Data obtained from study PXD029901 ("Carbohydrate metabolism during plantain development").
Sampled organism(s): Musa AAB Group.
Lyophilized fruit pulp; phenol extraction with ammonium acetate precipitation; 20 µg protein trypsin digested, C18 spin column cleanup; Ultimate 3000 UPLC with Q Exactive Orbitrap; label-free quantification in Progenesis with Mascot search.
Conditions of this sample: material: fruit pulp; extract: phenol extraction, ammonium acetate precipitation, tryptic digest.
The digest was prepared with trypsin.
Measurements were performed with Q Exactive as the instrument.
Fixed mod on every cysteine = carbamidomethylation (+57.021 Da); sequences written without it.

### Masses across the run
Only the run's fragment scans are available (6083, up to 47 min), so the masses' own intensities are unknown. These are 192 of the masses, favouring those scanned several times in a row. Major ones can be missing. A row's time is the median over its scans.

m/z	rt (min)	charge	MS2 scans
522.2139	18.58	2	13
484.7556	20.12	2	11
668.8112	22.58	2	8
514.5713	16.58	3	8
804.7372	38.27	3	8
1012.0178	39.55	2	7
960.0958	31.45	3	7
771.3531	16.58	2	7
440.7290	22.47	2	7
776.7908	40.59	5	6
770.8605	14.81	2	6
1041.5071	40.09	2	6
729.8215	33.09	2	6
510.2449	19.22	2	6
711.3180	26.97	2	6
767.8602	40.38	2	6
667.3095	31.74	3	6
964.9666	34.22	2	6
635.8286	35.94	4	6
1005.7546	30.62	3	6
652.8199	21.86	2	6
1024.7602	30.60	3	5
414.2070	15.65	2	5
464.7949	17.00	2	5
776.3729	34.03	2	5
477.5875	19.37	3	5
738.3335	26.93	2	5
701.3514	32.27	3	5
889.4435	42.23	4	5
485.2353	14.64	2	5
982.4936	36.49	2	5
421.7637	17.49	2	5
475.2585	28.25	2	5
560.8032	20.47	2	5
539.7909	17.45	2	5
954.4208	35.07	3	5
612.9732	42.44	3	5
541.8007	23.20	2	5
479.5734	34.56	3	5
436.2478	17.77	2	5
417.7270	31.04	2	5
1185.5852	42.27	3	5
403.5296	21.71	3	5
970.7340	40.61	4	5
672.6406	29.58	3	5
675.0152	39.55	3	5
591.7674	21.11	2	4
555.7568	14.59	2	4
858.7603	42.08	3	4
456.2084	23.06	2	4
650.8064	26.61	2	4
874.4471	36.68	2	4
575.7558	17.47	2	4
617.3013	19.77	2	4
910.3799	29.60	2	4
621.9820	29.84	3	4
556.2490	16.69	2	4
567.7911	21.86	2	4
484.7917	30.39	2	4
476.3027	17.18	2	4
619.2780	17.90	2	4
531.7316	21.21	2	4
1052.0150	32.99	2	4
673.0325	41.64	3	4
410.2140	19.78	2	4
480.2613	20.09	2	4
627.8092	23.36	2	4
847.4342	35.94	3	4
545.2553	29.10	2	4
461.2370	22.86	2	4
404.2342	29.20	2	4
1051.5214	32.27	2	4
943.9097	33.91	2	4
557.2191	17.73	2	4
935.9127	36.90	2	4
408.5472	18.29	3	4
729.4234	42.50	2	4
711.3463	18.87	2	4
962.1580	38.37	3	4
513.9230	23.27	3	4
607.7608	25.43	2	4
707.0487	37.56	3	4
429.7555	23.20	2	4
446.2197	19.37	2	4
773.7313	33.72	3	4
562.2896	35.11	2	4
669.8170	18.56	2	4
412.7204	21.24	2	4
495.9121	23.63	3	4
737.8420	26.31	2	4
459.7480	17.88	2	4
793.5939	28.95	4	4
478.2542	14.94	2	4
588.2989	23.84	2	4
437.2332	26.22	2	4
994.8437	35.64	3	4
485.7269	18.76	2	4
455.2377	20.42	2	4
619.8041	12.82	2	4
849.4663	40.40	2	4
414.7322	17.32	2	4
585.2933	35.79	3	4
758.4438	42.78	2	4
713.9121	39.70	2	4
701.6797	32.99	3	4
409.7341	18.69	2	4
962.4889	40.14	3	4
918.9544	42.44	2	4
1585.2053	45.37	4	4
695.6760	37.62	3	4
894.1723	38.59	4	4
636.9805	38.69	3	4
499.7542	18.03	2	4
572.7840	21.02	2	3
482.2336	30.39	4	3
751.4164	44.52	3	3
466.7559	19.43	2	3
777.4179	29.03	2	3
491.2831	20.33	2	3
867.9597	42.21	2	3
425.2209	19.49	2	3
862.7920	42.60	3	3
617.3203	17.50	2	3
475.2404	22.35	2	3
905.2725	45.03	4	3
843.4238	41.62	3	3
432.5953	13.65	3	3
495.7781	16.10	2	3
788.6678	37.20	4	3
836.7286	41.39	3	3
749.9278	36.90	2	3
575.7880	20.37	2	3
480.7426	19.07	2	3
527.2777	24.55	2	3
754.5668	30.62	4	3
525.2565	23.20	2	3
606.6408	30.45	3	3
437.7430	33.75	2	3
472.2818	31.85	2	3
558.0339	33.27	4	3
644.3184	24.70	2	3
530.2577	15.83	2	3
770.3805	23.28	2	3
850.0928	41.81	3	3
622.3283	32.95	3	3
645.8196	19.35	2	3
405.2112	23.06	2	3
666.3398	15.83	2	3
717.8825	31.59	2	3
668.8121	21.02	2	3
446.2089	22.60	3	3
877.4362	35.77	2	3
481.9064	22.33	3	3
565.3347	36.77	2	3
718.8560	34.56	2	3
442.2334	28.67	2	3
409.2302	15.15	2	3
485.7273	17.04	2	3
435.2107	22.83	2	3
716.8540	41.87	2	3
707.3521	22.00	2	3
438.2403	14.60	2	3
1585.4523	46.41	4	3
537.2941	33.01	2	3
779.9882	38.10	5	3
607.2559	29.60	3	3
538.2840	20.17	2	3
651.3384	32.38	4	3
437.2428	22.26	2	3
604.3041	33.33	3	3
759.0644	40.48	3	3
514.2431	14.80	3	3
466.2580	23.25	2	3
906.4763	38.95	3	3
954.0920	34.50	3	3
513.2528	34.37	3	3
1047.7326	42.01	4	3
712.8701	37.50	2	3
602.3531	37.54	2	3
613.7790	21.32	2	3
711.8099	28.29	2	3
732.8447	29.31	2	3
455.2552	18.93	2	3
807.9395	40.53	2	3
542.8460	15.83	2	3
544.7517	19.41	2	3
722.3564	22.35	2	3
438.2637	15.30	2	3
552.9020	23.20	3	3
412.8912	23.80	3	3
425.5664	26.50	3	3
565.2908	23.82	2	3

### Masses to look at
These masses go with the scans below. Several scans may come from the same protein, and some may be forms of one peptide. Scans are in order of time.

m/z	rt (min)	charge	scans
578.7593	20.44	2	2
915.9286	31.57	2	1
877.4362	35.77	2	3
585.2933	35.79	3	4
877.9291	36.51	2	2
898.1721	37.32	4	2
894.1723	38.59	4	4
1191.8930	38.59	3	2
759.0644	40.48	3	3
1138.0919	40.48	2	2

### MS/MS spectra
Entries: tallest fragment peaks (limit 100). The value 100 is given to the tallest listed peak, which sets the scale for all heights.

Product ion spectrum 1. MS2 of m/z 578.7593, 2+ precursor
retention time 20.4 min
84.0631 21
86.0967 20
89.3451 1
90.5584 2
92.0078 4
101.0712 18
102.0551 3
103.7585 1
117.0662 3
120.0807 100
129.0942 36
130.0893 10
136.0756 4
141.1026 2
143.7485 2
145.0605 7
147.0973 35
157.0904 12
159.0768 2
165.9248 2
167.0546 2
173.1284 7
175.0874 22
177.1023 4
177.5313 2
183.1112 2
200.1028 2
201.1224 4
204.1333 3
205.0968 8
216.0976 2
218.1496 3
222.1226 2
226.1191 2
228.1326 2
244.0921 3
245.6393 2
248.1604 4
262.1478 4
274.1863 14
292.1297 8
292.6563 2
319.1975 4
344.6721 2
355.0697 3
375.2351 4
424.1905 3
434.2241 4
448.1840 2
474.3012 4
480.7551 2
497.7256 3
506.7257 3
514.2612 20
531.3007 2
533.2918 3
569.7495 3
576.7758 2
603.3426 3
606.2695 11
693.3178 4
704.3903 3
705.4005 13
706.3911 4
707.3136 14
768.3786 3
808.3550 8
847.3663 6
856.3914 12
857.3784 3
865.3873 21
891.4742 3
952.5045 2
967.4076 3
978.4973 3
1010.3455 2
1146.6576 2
Peak annotations: 248.16 (y2), 319.20 (y3), 434.22 (y4), 606.27 (y6), 707.31 (y7), 808.36 (y8), 865.39 (y9), 506.73 (y10++), 145.06 (b2), 292.13 (b3), 847.37 (y9-H2O), 424.19 (y9-H2O++), 497.73 (y10-H2O++), 117.07 (a2), 569.75 (prec-H2O++), 120.08 (imm. F)
Best match: SGFGTTGDDATK
Probability correct: 99%
Other possibilities: -
From: chitinase (GSMUA_190570.1, A0A804IH58, Musa acuminata)

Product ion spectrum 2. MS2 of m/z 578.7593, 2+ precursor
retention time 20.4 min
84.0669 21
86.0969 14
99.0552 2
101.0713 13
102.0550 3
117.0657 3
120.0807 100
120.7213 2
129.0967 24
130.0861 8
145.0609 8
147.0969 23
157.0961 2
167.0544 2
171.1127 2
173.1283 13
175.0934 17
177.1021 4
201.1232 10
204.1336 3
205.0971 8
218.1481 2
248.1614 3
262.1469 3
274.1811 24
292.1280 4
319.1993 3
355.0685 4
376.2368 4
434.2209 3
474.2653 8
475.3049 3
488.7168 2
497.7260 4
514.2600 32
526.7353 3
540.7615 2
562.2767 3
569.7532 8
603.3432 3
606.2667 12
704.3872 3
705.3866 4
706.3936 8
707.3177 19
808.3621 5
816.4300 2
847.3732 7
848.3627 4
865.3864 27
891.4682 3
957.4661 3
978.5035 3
Same precursor as scan 1 and at about the same time. Shared peaks include that scan's b3, y2, y3, y4, y6, y7, y8 and y9.
Peak annotations: 248.16 (y2), 319.20 (y3), 434.22 (y4), 606.27 (y6), 707.32 (y7), 808.36 (y8), 865.39 (y9), 145.06 (b2), 292.13 (b3), 130.09 (y1-NH3), 847.37 (y9-H2O), 848.36 (y9-NH3), 497.73 (y10-H2O++), 526.74 (y11-NH3++), 117.07 (a2), 569.75 (prec-H2O++), 177.10 (internal GF-CO), 205.10 (internal GF), 120.08 (imm. F)
Best match: SGFGTTGDDATK
Probability correct: 99%
Other possibilities: -
From: chitinase (GSMUA_190570.1, A0A804IH58, Musa acuminata)

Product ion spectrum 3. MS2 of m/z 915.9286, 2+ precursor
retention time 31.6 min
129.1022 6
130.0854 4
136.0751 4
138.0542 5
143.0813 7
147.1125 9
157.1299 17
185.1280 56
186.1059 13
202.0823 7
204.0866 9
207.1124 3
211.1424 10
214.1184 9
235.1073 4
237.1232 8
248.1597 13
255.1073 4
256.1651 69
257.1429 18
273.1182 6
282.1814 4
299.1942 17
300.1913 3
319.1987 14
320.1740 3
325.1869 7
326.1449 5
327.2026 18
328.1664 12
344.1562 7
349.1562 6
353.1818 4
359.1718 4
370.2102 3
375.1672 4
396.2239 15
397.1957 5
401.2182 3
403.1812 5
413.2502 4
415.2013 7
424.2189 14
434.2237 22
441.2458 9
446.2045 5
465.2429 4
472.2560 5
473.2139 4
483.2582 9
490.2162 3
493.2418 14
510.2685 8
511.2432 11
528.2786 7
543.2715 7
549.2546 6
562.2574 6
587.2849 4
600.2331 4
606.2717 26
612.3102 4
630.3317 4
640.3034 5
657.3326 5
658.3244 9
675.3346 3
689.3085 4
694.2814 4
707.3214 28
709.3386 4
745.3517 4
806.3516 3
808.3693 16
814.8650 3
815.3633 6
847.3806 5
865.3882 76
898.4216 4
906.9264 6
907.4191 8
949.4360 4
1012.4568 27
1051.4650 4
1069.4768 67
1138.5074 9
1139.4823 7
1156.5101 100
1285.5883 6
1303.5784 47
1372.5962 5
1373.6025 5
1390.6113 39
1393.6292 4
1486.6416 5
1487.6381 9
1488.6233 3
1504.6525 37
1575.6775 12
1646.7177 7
Against scan 1, this peptide measures about 674.34 Da heavier. Recurring here: that scan's y2, y3, y4, y6, y7, y8 and y9.
Peak annotations: 147.11 (y1), 248.16 (y2), 319.20 (y3), 434.22 (y4), 549.25 (y5), 606.27 (y6), 707.32 (y7), 808.37 (y8), 865.39 (y9), 1012.46 (y10), 1069.48 (y11), 1156.51 (y12), 1303.58 (y13), 1390.61 (y14), 1504.65 (y15), 1575.68 (y16), 1646.72 (y17), 185.13 (b2), 256.17 (b3), 327.20 (b4), 441.25 (b5), 528.28 (b6), 129.10 (y1-H2O), 130.09 (y1-NH3), 689.31 (y7-H2O), 847.38 (y9-H2O), 1051.47 (y11-H2O), 1138.51 (y12-H2O), 1139.48 (y12-NH3), 1372.60 (y14-H2O), 1486.64 (y15-H2O), 1487.64 (y15-NH3), 814.87 (y17-H2O++), 424.22 (b5-NH3), 510.27 (b6-H2O), 657.33 (b7-H2O), 658.32 (b7-NH3), 745.35 (b8-NH3), 949.44 (b10-NH3), 413.25 (a5), 906.93 (prec-H2O++), 907.42 (prec-NH3++), 143.08 (internal AA), 202.08 (internal NS), 207.11 (internal SF-CO), 214.12 (internal AAA), 235.11 (internal SF), 255.11 (internal ANS-H2O), 273.12 (internal ANS), 344.16 (internal AANS), 815.36 (y17-H2O++ 13C), 1373.60 (y14-H2O 13C)
Best match: IAAANSFSGFGTTGDDATK
Probability correct: 99%
Other possibilities: -
From: chitinase (GSMUA_190570.1, A0A804IH58, Musa acuminata)

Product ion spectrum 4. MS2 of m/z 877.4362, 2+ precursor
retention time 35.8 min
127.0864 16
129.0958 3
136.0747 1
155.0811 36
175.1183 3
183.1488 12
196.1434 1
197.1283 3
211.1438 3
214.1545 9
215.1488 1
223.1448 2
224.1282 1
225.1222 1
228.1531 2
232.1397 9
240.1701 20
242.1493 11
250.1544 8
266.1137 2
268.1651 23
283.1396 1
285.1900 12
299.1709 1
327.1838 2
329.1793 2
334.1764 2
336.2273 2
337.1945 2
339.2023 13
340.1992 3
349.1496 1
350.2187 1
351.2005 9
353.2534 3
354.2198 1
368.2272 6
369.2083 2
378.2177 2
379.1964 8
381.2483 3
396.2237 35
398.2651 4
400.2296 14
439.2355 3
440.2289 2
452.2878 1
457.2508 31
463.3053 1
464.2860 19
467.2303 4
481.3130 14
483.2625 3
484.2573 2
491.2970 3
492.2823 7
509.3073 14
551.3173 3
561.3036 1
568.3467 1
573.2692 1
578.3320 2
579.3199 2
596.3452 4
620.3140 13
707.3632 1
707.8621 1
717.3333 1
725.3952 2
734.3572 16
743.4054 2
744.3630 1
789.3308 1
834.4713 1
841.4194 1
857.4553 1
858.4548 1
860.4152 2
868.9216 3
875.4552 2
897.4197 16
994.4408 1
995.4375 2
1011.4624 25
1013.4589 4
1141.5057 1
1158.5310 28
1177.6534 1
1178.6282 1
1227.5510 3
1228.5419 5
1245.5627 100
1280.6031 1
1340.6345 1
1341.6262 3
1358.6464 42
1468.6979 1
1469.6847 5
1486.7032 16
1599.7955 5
Peak annotations: 175.12 (y1), 232.14 (y2), 400.23 (y4), 457.25 (y5), 620.31 (y6), 734.36 (y7), 897.42 (y8), 1011.46 (y9), 1158.53 (y10), 1245.56 (y11), 1358.65 (y12), 1486.70 (y13), 1599.80 (y14), 155.08 (b2), 268.17 (b3), 396.22 (b4), 509.31 (b5), 596.35 (b6), 743.41 (b7), 857.46 (b8), 440.23 (y5-NH3), 717.33 (y7-NH3), 994.44 (y9-NH3), 1141.51 (y10-NH3), 1227.55 (y11-H2O), 1228.54 (y11-NH3), 1340.63 (y12-H2O), 1341.63 (y12-NH3), 1468.70 (y13-H2O), 1469.68 (y13-NH3), 250.15 (b3-H2O), 379.20 (b4-NH3), 491.30 (b5-H2O), 492.28 (b5-NH3), 578.33 (b6-H2O), 725.40 (b7-H2O), 1280.60 (b11-NH3), 127.09 (a2), 240.17 (a3), 368.23 (a4), 481.31 (a5), 568.35 (a6), 868.92 (prec-NH3++), 183.15 (internal PI-CO), 211.14 (internal PI), 214.15 (internal IQ-CO), 242.15 (internal IQ), 283.14 (internal GPAG), 329.18 (internal QIS), 339.20 (internal PIQ), 349.15 (internal SFN), 452.29 (internal PIQI), 136.07 (imm. Y), 858.45 (b8 13C), 995.44 (y9-NH3 13C)
Best match: GPIQISFNYNYGPAGR
Probability correct: 99%
Other possibilities: -
From: chitinase (GSMUA_190570.1, A0A804IH58, Musa acuminata)

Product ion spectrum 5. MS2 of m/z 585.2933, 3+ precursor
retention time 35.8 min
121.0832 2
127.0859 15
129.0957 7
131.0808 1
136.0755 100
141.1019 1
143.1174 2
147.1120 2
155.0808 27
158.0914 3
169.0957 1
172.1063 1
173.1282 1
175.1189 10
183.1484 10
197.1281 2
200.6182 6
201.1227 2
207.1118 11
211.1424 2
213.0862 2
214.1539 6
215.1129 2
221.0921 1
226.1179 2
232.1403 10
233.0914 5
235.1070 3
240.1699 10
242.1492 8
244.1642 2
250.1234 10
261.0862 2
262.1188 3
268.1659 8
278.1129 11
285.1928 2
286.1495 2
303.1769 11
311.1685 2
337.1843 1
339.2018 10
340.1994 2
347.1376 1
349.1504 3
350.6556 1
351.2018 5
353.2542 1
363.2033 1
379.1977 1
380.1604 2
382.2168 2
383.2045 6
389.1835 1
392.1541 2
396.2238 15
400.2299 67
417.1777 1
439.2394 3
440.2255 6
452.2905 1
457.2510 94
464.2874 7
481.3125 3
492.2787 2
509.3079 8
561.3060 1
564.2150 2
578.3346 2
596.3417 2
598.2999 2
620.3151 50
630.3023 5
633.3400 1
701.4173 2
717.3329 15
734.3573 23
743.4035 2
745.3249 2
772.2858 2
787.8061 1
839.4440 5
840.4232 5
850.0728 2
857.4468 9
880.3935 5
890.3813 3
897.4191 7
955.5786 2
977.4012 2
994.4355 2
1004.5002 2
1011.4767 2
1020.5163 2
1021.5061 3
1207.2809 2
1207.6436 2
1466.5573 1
Same neutral mass as scan 4, at another charge and at about the same time. The peaks in common include scan 4's b8, y1, y2, y4, y5, y6, y7 and y8.
Peak annotations: 175.12 (y1), 232.14 (y2), 303.18 (y3), 400.23 (y4), 200.62 (y4++), 457.25 (y5), 620.32 (y6), 734.36 (y7), 897.42 (y8), 155.08 (b2), 268.17 (b3), 396.22 (b4), 509.31 (b5), 596.34 (b6), 743.40 (b7), 857.45 (b8), 1020.52 (b9), 158.09 (y1-NH3), 215.11 (y2-NH3), 286.15 (y3-NH3), 382.22 (y4-H2O), 383.20 (y4-NH3), 440.23 (y5-NH3), 717.33 (y7-NH3), 880.39 (y8-NH3), 994.44 (y9-NH3), 379.20 (b4-NH3), 492.28 (b5-NH3), 578.33 (b6-H2O), 839.44 (b8-H2O), 840.42 (b8-NH3), 127.09 (a2), 240.17 (a3), 481.31 (a5), 141.10 (internal PA-CO), 169.10 (internal PA), 173.13 (internal IS-CO), 183.15 (internal PI-CO), 201.12 (internal IS), 207.11 (internal SF-CO), 211.14 (internal PI), 214.15 (internal IQ-CO), 221.09 (internal YG), 226.12 (internal GPA), 235.11 (internal SF), 242.15 (internal IQ), 262.12 (internal FN), 278.11 (internal NY), 339.20 (internal PIQ), 349.15 (internal SFN), 389.18 (internal YGPA), 392.15 (internal NYN), 136.08 (imm. Y)
Best match: GPIQISFNYNYGPAGR
Probability correct: 99%
Other possibilities: -
From: chitinase (GSMUA_190570.1, A0A804IH58, Musa acuminata)

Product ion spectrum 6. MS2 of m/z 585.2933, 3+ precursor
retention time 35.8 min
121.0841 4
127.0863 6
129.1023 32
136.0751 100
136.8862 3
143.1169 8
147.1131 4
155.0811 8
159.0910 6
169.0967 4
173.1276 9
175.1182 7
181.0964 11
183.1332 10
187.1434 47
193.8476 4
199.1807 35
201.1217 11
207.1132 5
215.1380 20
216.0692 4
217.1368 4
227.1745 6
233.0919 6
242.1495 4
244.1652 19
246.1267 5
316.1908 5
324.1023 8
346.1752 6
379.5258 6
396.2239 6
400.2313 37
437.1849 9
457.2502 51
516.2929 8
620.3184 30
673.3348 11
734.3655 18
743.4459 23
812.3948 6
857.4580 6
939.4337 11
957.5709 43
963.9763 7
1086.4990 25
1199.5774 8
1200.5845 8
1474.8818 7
Same precursor as scan 5 and at about the same time. Recurring here: scan 5's b2, b4, b8, y1, y4, y5, y6 and y7.
Peak annotations: 175.12 (y1), 400.23 (y4), 457.25 (y5), 620.32 (y6), 734.37 (y7), 155.08 (b2), 396.22 (b4), 857.46 (b8), 127.09 (a2), 136.08 (imm. Y)
Best match: GPIQISFNYNYGPAGR
Probability correct: 99%
Other possibilities: -
From: chitinase (GSMUA_190570.1, A0A804IH58, Musa acuminata)

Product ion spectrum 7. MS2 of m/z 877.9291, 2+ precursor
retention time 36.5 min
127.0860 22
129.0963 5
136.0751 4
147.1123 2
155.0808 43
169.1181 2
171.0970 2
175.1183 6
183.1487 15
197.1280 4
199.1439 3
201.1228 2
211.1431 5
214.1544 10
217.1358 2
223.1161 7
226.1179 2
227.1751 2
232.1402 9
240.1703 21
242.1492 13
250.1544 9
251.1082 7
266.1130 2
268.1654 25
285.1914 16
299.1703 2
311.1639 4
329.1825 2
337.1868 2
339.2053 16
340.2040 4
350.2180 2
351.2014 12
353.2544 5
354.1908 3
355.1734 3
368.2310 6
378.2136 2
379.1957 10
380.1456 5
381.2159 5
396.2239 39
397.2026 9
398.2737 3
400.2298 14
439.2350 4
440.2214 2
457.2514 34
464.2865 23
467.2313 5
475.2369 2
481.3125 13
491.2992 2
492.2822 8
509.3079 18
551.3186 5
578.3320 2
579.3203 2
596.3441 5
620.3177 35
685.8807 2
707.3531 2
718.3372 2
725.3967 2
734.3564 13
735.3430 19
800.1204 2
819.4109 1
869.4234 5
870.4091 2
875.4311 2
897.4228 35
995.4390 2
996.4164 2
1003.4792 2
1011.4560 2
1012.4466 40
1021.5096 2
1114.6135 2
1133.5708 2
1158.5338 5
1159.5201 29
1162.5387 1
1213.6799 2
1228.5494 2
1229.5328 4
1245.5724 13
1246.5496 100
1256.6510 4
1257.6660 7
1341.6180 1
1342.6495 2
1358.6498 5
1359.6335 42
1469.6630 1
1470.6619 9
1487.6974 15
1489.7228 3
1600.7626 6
Against scan 5, the neutral mass is about 0.99 Da heavier. Recurring here: that scan's b6, y1, y2, y4, y5, y6, y7 and y8.
Peak annotations: 175.12 (y1), 232.14 (y2), 400.23 (y4), 457.25 (y5), 620.32 (y6), 734.36 (y7), 897.42 (y8), 1012.45 (y9), 1159.52 (y10), 1246.55 (y11), 1359.63 (y12), 1487.70 (y13), 1600.76 (y14), 155.08 (b2), 268.17 (b3), 396.22 (b4), 509.31 (b5), 596.34 (b6), 440.22 (y5-NH3), 1228.55 (y11-H2O), 1229.53 (y11-NH3), 1341.62 (y12-H2O), 1470.66 (y13-NH3), 735.34 (y13-H2O++), 250.15 (b3-H2O), 378.21 (b4-H2O), 379.20 (b4-NH3), 491.30 (b5-H2O), 492.28 (b5-NH3), 578.33 (b6-H2O), 579.32 (b6-NH3), 725.40 (b7-H2O), 1003.48 (b9-H2O), 127.09 (a2), 240.17 (a3), 368.23 (a4), 481.31 (a5), 869.42 (prec-NH3++), 183.15 (internal PI-CO), 201.12 (internal IS), 211.14 (internal PI), 214.15 (internal IQ-CO), 226.12 (internal GPA), 242.15 (internal IQ), 329.18 (internal QIS), 339.21 (internal PIQ), 136.08 (imm. Y)
Best match: GPIQISFN(deam)YNYGPAGR
Probability correct: 99%
Other possibilities: -
From: chitinase (GSMUA_190570.1, A0A804IH58, Musa acuminata)

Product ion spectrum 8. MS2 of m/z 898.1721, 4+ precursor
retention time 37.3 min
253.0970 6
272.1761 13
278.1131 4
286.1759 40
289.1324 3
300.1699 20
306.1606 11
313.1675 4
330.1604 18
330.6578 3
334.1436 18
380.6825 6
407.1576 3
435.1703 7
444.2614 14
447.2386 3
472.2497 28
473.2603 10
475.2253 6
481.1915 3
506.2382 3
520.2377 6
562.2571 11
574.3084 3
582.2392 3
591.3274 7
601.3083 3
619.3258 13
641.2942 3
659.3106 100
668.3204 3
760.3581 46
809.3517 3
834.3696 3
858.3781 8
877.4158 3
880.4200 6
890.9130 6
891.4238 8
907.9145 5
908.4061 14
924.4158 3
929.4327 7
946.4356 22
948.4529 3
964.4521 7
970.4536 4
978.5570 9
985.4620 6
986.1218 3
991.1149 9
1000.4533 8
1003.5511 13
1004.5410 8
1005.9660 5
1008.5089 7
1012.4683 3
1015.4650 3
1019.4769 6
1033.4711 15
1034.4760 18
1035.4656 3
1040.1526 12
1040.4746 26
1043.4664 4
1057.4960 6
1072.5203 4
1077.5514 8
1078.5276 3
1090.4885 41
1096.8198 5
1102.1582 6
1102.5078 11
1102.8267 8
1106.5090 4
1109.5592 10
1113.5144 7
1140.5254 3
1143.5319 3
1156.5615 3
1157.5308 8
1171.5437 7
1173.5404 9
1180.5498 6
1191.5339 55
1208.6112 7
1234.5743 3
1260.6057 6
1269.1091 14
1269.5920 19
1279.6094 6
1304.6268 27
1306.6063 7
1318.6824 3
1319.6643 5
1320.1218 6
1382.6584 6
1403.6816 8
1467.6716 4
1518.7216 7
Peak annotations: 475.23 (y4), 562.26 (y5), 659.31 (y6), 330.16 (y6++), 760.36 (y7), 380.68 (y7++), 946.44 (y8), 1033.47 (y9), 1090.49 (y10), 1191.53 (y11), 1304.63 (y12), 1403.68 (y13), 1518.72 (y14), 908.41 (y16++), 1000.45 (y18++), 1156.56 (y21++), 1269.11 (y23++), 991.11 (y26+++), 1040.15 (y27+++), 1102.16 (y28+++), 286.18 (b3), 472.25 (b4), 619.33 (b5), 1143.53 (b19++), 641.29 (y6-H2O), 1015.47 (y9-H2O), 1173.54 (y11-H2O), 601.31 (b5-H2O), 1035.47 (b8-H2O), 1260.61 (b10-H2O), 444.26 (a4), 591.33 (a5), 272.18 (internal LW-CO), 300.17 (internal LW), 435.17 (internal WM(ox)T), 447.24 (internal LWF), 481.19 (internal FWM(ox)), 520.24 (internal WFW), 582.24 (internal FWM(ox)T), 1034.48 (y9 13C)
Best match: TALWFWM(ox)TPQSPKPSCHDVITGSWTPSNADR
Probability correct: 95%
Other possibilities: -
From: chitinase (GSMUA_190570.1, A0A804IH58, Musa acuminata)

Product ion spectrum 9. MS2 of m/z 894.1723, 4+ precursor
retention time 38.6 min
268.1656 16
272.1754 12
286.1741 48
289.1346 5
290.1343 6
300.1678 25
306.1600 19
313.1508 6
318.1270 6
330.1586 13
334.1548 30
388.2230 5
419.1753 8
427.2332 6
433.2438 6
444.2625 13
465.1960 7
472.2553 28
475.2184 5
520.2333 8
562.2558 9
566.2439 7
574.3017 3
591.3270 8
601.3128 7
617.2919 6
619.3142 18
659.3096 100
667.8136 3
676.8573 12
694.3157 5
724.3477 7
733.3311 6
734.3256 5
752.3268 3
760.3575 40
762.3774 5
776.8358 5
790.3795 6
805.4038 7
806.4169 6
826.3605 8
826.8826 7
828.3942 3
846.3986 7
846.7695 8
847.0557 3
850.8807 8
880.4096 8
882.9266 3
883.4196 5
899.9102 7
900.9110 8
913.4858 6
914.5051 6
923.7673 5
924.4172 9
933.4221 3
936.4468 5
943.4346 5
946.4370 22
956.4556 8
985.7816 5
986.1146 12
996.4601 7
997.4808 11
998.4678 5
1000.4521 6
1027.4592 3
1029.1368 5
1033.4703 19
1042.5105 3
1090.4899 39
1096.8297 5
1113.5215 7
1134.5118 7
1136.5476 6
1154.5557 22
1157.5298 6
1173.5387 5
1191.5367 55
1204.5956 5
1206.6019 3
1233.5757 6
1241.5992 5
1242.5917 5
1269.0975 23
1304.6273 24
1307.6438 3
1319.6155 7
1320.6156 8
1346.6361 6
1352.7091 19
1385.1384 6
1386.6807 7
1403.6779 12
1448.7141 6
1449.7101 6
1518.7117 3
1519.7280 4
Against scan 8, this peptide measures about 16.00 Da lighter. The peaks in common include scan 8's y9, y10, y11, y12, y13, y14, y18++ and y23++. Moved by the same mass, divided by the ion's charge: that scan's y26+++ to 985.78, y28+++ to 1096.83.
Peak annotations: 475.22 (y4), 562.26 (y5), 659.31 (y6), 330.16 (y6++), 760.36 (y7), 946.44 (y8), 1033.47 (y9), 1090.49 (y10), 1191.54 (y11), 1304.63 (y12), 1403.68 (y13), 1518.71 (y14), 828.39 (y15++), 1000.45 (y18++), 1269.10 (y23++), 846.40 (y23+++), 1319.62 (y24++), 1385.14 (y25++), 923.77 (y25+++), 985.78 (y26+++), 1096.83 (y28+++), 1134.51 (y29+++), 286.17 (b3), 472.26 (b4), 619.31 (b5), 805.40 (b6), 936.45 (b7), 1242.59 (b21++), 1173.54 (y11-H2O), 1386.68 (y13-NH3), 268.17 (b3-H2O), 601.31 (b5-H2O), 1233.58 (b21-H2O++), 444.26 (a4), 591.33 (a5), 272.18 (internal LW-CO), 290.13 (internal WM-CO), 300.17 (internal LW), 306.16 (internal WF-CO), 313.15 (internal PQS), 318.13 (internal WM), 334.15 (internal WF), 419.18 (internal WMT), 465.20 (internal FWM), 520.23 (internal WFW), 566.24 (internal FWMT), 986.11 (y26+++ 13C), 1519.73 (y14 13C)
Best match: TALWFWMTPQSPKPSCHDVITGSWTPSNADR
Probability correct: 99%
Other possibilities: -
From: chitinase (GSMUA_190570.1, A0A804IH58, Musa acuminata)

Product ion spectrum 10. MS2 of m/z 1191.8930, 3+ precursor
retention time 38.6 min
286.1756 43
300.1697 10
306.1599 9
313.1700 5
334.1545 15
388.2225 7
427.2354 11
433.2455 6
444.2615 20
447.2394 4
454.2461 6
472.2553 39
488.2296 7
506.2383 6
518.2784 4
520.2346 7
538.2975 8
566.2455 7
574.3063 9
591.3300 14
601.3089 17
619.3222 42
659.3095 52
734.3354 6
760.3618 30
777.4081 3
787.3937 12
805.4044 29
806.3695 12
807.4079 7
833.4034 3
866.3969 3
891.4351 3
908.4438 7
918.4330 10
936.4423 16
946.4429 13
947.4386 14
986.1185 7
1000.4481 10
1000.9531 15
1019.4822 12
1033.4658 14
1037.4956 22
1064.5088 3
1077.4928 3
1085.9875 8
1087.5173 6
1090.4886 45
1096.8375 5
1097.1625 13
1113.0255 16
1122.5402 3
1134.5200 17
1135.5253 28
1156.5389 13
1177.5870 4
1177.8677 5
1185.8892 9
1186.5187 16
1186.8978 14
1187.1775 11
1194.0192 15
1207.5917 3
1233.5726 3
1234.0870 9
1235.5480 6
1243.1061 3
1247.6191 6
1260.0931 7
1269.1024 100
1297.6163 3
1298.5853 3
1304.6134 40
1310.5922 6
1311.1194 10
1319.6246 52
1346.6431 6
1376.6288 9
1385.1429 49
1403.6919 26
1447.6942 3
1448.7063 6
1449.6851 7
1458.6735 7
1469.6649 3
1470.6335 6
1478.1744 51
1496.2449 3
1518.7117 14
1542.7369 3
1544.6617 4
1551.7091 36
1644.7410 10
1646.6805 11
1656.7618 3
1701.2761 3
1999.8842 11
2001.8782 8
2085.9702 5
The same neutral mass as scan 9, in a different charge state and at about the same time. The peaks in common include scan 9's y12, y13, y14, y18++, y23++, y24++, y25++ and y28+++.
Peak annotations: 659.31 (y6), 760.36 (y7), 946.44 (y8), 1033.47 (y9), 1090.49 (y10), 1304.61 (y12), 1403.69 (y13), 1518.71 (y14), 1999.88 (y18), 1000.45 (y18++), 1064.51 (y19++), 1113.03 (y20++), 1156.54 (y21++), 1269.10 (y23++), 1319.62 (y24++), 1385.14 (y25++), 1478.17 (y26++), 1551.71 (y27++), 1644.74 (y28++), 1096.84 (y28+++), 1701.28 (y29++), 286.18 (b3), 472.26 (b4), 619.32 (b5), 805.40 (b6), 936.44 (b7), 1037.50 (b8), 1085.99 (b18++), 1135.53 (b19++), 1260.09 (y23-H2O++), 1310.59 (y24-H2O++), 1311.12 (y24-NH3++), 1376.63 (y25-NH3++), 1469.66 (y26-NH3++), 454.25 (b4-H2O), 601.31 (b5-H2O), 787.39 (b6-H2O), 918.43 (b7-H2O), 1019.48 (b8-H2O), 1077.49 (b18-NH3++), 1233.57 (b21-H2O++), 1234.09 (b21-NH3++), 1449.69 (b25-NH3++), 444.26 (a4), 591.33 (a5), 777.41 (a6), 908.44 (a7), 1185.89 (prec-H2O+++), 300.17 (internal LW), 306.16 (internal WF-CO), 334.15 (internal WF), 447.24 (internal LWF), 518.28 (internal ALWF), 520.23 (internal WFW), 538.30 (internal PQSPK), 566.25 (internal FWMT), 947.44 (y8 13C), 1000.95 (y18++ 13C), 1097.16 (y28+++ 13C)
Best match: TALWFWMTPQSPKPSCHDVITGSWTPSNADR
Probability correct: 99%
Other possibilities: -
From: chitinase (GSMUA_190570.1, A0A804IH58, Musa acuminata)

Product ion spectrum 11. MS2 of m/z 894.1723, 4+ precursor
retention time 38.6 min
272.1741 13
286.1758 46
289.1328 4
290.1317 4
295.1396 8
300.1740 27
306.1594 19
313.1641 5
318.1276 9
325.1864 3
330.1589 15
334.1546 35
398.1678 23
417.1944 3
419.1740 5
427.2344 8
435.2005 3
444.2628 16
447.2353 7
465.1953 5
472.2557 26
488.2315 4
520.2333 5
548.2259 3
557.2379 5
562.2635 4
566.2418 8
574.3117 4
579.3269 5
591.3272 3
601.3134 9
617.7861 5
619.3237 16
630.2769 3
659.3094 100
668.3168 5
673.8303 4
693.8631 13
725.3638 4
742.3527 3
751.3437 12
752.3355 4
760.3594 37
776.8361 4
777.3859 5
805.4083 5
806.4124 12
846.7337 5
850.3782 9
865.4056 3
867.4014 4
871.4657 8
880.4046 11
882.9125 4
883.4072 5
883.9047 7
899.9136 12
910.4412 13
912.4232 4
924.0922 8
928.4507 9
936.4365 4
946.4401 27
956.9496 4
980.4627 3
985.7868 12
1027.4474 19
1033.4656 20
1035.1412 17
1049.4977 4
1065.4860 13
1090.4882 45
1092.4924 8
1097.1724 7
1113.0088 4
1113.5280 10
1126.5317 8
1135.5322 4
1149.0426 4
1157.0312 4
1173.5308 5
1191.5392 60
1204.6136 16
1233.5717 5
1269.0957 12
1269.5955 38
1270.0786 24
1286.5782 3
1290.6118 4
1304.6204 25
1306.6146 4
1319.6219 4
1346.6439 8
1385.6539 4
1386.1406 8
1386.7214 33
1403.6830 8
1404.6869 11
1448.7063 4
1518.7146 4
Same precursor as scan 9 and at about the same time. Recurring here: that scan's y10, y11, y12, y13, y14, y23++, y24++ and y26+++.
Peak annotations: 562.26 (y5), 659.31 (y6), 330.16 (y6++), 760.36 (y7), 946.44 (y8), 1033.47 (y9), 1090.49 (y10), 1191.54 (y11), 1304.62 (y12), 1403.68 (y13), 1518.71 (y14), 742.35 (y20+++), 1269.10 (y23++), 1319.62 (y24++), 985.79 (y26+++), 286.18 (b3), 472.26 (b4), 619.32 (b5), 805.41 (b6), 936.44 (b7), 1135.53 (b19++), 1173.53 (y11-H2O), 751.34 (y14-NH3++), 601.31 (b5-H2O), 1126.53 (b19-H2O++), 444.26 (a4), 591.33 (a5), 290.13 (internal WM-CO), 306.16 (internal WF-CO), 318.13 (internal WM), 334.15 (internal WF), 419.17 (internal WMT), 447.24 (internal LWF), 465.20 (internal FWM), 520.23 (internal WFW), 566.24 (internal FWMT), 1404.69 (y13 13C)
Best match: TALWFWMTPQSPKPSCHDVITGSWTPSNADR
Probability correct: 99%
Other possibilities: -
From: chitinase (GSMUA_190570.1, A0A804IH58, Musa acuminata)

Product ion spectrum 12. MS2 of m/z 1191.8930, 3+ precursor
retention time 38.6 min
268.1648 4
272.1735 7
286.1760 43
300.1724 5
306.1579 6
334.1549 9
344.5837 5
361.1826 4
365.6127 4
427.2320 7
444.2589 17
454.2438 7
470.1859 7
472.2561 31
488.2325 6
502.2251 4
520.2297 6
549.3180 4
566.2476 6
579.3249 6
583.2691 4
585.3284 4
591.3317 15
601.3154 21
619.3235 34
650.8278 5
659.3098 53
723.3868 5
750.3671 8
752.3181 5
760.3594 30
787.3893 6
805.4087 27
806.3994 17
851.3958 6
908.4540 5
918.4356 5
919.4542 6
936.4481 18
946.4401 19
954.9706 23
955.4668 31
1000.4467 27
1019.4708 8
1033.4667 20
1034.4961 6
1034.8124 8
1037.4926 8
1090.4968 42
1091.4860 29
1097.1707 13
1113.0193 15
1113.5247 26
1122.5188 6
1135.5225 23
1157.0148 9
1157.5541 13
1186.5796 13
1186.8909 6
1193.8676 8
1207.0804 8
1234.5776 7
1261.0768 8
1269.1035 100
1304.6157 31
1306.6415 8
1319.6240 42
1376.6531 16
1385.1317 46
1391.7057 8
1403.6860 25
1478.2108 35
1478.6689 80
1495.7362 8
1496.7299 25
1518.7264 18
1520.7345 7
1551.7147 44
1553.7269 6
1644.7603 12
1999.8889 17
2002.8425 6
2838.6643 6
Same precursor as scan 10 and at about the same time. Shared peaks include that scan's y18, y18++, y20++, y23++, y24++, y25++, y27++ and y28++.
Peak annotations: 361.18 (y3), 659.31 (y6), 760.36 (y7), 946.44 (y8), 1033.47 (y9), 1090.50 (y10), 1304.62 (y12), 1403.69 (y13), 1518.73 (y14), 1999.89 (y18), 1000.45 (y18++), 1113.02 (y20++), 1269.10 (y23++), 1319.62 (y24++), 1385.13 (y25++), 1551.71 (y27++), 1644.76 (y28++), 286.18 (b3), 472.26 (b4), 619.32 (b5), 805.41 (b6), 936.45 (b7), 1037.49 (b8), 1135.52 (b19++), 1376.65 (y25-NH3++), 268.16 (b3-H2O), 454.24 (b4-H2O), 601.32 (b5-H2O), 787.39 (b6-H2O), 918.44 (b7-H2O), 1019.47 (b8-H2O), 444.26 (a4), 591.33 (a5), 908.45 (a7), 272.17 (internal LW-CO), 300.17 (internal LW), 306.16 (internal WF-CO), 334.15 (internal WF), 566.25 (internal FWMT), 1113.52 (y20++ 13C)
Best match: TALWFWMTPQSPKPSCHDVITGSWTPSNADR
Probability correct: 99%
Other possibilities: -
From: chitinase (GSMUA_190570.1, A0A804IH58, Musa acuminata)

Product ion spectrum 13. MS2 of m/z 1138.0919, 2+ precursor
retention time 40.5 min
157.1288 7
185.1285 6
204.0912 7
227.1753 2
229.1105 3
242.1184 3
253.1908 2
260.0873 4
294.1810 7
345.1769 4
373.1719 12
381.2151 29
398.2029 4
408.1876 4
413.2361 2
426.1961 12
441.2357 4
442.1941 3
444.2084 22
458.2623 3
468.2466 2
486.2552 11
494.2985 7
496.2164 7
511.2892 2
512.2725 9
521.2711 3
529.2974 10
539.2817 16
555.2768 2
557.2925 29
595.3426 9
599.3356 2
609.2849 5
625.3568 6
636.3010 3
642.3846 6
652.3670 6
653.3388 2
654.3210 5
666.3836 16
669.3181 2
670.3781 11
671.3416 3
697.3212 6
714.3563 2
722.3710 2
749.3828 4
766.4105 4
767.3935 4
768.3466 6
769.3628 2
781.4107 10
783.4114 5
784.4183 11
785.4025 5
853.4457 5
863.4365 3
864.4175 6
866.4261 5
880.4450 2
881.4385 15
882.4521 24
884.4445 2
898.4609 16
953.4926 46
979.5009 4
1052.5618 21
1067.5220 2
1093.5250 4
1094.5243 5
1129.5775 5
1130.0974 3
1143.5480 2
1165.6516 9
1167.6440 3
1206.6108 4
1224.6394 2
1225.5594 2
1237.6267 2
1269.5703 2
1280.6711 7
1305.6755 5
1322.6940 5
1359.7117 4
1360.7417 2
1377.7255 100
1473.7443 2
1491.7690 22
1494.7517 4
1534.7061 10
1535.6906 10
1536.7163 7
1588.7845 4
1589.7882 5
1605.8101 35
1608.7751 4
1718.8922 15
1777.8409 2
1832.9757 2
Peak annotations: 294.18 (y2), 381.22 (y3), 494.30 (y4), 595.34 (y5), 666.38 (y6), 781.41 (y7), 882.45 (y8), 953.49 (y9), 1052.56 (y10), 1165.65 (y11), 1280.67 (y12), 1377.73 (y13), 1491.77 (y14), 1605.81 (y15), 1718.89 (y16), 185.13 (b2), 444.21 (b5), 557.29 (b6), 670.38 (b7), 784.42 (b8), 898.46 (b9), 1322.69 (b13), 1359.71 (y13-H2O), 1473.74 (y14-H2O), 1588.78 (y15-NH3), 426.20 (b5-H2O), 539.28 (b6-H2O), 652.37 (b7-H2O), 766.41 (b8-H2O), 767.39 (b8-NH3), 880.45 (b9-H2O), 881.44 (b9-NH3), 1093.53 (b11-NH3), 1305.68 (b13-NH3), 529.30 (a6), 642.38 (a7), 1129.58 (prec-NH3++), 227.18 (internal LL), 260.09 (internal GSD), 373.17 (internal IGSD), 1094.52 (b11-NH3 13C), 1589.79 (y15-NH3 13C)
Best match: AIGSDLLNNPDLVATDATISFK
Probability correct: 99%
Other possibilities: -
From: chitinase (GSMUA_190570.1, A0A804IH58, Musa acuminata)

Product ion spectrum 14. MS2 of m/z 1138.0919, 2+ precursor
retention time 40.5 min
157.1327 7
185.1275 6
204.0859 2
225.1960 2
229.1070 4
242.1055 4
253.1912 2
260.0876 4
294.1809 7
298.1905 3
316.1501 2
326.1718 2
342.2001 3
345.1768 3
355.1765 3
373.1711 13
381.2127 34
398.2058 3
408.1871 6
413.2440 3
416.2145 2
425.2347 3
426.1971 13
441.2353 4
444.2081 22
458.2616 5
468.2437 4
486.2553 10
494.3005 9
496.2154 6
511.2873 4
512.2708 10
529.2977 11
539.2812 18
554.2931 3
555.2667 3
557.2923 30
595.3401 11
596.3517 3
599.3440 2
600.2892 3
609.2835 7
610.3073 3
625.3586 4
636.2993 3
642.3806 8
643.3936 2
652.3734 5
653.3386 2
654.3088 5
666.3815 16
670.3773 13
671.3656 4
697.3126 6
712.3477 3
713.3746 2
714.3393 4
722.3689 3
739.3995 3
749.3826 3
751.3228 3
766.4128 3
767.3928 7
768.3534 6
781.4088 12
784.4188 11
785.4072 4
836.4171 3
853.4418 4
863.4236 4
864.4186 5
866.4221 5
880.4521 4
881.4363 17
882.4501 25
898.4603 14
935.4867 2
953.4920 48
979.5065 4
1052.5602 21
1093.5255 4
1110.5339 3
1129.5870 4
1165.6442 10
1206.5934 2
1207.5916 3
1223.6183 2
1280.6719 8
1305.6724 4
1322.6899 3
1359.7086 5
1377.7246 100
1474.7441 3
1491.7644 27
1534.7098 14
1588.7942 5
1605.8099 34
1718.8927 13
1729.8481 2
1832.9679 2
Same precursor as scan 13 and at about the same time. Shared peaks include that scan's y9, y10, y11, y12, y13, y14, y15 and y16.
Peak annotations: 294.18 (y2), 381.21 (y3), 494.30 (y4), 595.34 (y5), 666.38 (y6), 781.41 (y7), 882.45 (y8), 953.49 (y9), 1052.56 (y10), 1165.64 (y11), 1280.67 (y12), 1377.72 (y13), 1491.76 (y14), 1605.81 (y15), 1718.89 (y16), 185.13 (b2), 444.21 (b5), 557.29 (b6), 670.38 (b7), 784.42 (b8), 898.46 (b9), 1110.53 (b11), 1223.62 (b12), 1322.69 (b13), 935.49 (y9-H2O), 1359.71 (y13-H2O), 1474.74 (y14-NH3), 1588.79 (y15-NH3), 426.20 (b5-H2O), 539.28 (b6-H2O), 766.41 (b8-H2O), 767.39 (b8-NH3), 880.45 (b9-H2O), 881.44 (b9-NH3), 1206.59 (b12-NH3), 1305.67 (b13-NH3), 157.13 (a2), 416.21 (a5), 529.30 (a6), 642.38 (a7), 1129.59 (prec-NH3++), 260.09 (internal GSD), 316.15 (internal SDL), 326.17 (internal PDL), 342.20 (internal DLL), 373.17 (internal IGSD), 1207.59 (b12-NH3 13C)
Best match: AIGSDLLNNPDLVATDATISFK
Probability correct: 99%
Other possibilities: -
From: chitinase (GSMUA_190570.1, A0A804IH58, Musa acuminata)

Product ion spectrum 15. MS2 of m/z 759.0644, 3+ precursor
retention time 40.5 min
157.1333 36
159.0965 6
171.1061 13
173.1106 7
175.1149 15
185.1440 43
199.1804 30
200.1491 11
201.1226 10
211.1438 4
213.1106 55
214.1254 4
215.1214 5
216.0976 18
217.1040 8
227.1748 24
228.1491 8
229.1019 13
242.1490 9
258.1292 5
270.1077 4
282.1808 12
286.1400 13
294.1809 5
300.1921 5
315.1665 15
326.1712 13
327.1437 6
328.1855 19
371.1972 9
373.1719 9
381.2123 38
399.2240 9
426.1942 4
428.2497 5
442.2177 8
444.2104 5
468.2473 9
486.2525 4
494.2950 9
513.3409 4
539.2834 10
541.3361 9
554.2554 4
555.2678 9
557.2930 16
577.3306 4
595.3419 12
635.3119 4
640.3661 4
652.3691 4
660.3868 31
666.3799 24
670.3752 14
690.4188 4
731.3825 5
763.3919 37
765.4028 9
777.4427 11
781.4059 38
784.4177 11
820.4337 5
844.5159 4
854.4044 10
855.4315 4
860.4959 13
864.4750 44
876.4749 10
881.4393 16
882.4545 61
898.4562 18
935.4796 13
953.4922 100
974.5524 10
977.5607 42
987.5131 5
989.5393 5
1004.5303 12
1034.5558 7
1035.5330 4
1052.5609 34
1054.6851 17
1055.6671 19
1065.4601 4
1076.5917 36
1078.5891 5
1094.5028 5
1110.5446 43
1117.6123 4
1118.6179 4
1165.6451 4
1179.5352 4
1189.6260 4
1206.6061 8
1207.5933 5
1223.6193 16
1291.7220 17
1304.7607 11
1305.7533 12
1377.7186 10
The same neutral mass as scan 13, at another charge and at about the same time. Shared peaks include scan 13's y5, y6, y7, y8, y9, y10, y11 and y13.
Peak annotations: 294.18 (y2), 381.21 (y3), 494.30 (y4), 595.34 (y5), 666.38 (y6), 781.41 (y7), 882.45 (y8), 953.49 (y9), 1052.56 (y10), 1165.65 (y11), 1377.72 (y13), 242.15 (b3), 444.21 (b5), 557.29 (b6), 670.38 (b7), 784.42 (b8), 898.46 (b9), 1110.54 (b11), 1223.62 (b12), 577.33 (y5-H2O), 763.39 (y7-H2O), 935.48 (y9-H2O), 468.25 (y9-H2O++), 1034.56 (y10-H2O), 1035.53 (y10-NH3), 426.19 (b5-H2O), 539.28 (b6-H2O), 652.37 (b7-H2O), 881.44 (b9-NH3), 1206.61 (b12-NH3), 157.13 (a2), 201.12 (internal IS), 326.17 (internal PDL), 328.19 (internal DLV), 373.17 (internal IGSD), 399.22 (internal DLVA)
Best match: AIGSDLLNNPDLVATDATISFK
Probability correct: 99%
Other possibilities: -
From: chitinase (GSMUA_190570.1, A0A804IH58, Musa acuminata)
Likely co-fragmented peptide: LISQVISSLTTSLR (2+), giving 227.17 (b2), 541.34 (b5), 777.44 (y7), 864.48 (y8), 977.56 (y9), 1291.72 (y12)

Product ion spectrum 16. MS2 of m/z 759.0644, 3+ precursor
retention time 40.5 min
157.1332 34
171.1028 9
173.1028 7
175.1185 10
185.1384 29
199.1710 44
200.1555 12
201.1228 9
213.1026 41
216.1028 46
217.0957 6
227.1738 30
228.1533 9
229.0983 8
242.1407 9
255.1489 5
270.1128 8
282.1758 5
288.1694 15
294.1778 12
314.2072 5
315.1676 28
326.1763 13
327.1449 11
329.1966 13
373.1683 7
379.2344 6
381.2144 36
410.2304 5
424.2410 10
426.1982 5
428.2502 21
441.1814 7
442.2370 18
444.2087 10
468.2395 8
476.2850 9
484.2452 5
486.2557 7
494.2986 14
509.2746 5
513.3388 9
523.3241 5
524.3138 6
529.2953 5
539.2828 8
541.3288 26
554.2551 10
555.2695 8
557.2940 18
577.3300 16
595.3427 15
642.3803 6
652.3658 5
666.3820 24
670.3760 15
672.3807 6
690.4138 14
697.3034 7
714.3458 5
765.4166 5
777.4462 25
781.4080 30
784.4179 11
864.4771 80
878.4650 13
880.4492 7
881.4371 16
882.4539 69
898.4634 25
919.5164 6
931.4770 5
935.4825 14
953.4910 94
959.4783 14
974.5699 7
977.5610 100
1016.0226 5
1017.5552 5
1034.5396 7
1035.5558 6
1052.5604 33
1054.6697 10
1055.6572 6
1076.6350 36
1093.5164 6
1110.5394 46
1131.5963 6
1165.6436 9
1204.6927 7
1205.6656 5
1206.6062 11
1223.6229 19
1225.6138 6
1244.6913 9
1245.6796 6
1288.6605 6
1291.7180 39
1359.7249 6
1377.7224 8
The same precursor as scan 15 and at about the same time. Shared peaks include scan 15's y5, y6, y7, y8, y9, y10, y11 and y13.
Peak annotations: 294.18 (y2), 381.21 (y3), 494.30 (y4), 595.34 (y5), 666.38 (y6), 781.41 (y7), 882.45 (y8), 953.49 (y9), 1052.56 (y10), 1165.64 (y11), 1377.72 (y13), 444.21 (b5), 557.29 (b6), 670.38 (b7), 784.42 (b8), 898.46 (b9), 1110.54 (b11), 1223.62 (b12), 476.29 (y4-H2O), 577.33 (y5-H2O), 935.48 (y9-H2O), 468.24 (y9-H2O++), 1359.72 (y13-H2O), 426.20 (b5-H2O), 539.28 (b6-H2O), 652.37 (b7-H2O), 880.45 (b9-H2O), 881.44 (b9-NH3), 1093.52 (b11-NH3), 1206.61 (b12-NH3), 157.13 (a2), 529.30 (a6), 642.38 (a7), 201.12 (internal IS), 373.17 (internal IGSD)
Best match: AIGSDLLNNPDLVATDATISFK
Probability correct: 99%
Other possibilities: -
From: chitinase (GSMUA_190570.1, A0A804IH58, Musa acuminata)
Likely co-fragmented peptide: LISQVISSLTTSLR (2+), giving 175.12 (y1), 227.17 (b2), 314.21 (b3), 690.41 (y6), 777.45 (y7), 864.48 (y8), 977.56 (y9), 1076.64 (y10), 1204.69 (y11), 1291.72 (y12)

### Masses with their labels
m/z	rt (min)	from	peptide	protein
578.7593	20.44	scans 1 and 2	SGFGTTGDDATK	chitinase (A0A804IH58)
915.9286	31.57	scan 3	IAAANSFSGFGTTGDDATK	chitinase (A0A804IH58)
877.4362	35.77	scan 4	GPIQISFNYNYGPAGR	chitinase (A0A804IH58)
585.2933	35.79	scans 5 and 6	GPIQISFNYNYGPAGR	chitinase (A0A804IH58)
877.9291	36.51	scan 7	GPIQISFN(deam)YNYGPAGR	chitinase (A0A804IH58)
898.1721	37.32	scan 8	TALWFWM(ox)TPQSPKPSCHDVITGSWTPSNADR	chitinase (A0A804IH58)
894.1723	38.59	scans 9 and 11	TALWFWMTPQSPKPSCHDVITGSWTPSNADR	chitinase (A0A804IH58)
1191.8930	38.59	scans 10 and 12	TALWFWMTPQSPKPSCHDVITGSWTPSNADR	chitinase (A0A804IH58)
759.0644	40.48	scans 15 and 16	AIGSDLLNNPDLVATDATISFK	chitinase (A0A804IH58)
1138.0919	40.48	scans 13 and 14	AIGSDLLNNPDLVATDATISFK	chitinase (A0A804IH58)

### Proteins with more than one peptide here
- Scans 1, 2, 3, 4, 5, 6, 7, 8, 9, 10, 11, 12, 13, 14, 15 and 16: 5 peptides of chitinase (GSMUA_190570.1, A0A804IH58, Musa acuminata). These scans cover residues 107-125 and 187-255 of its 315 residues.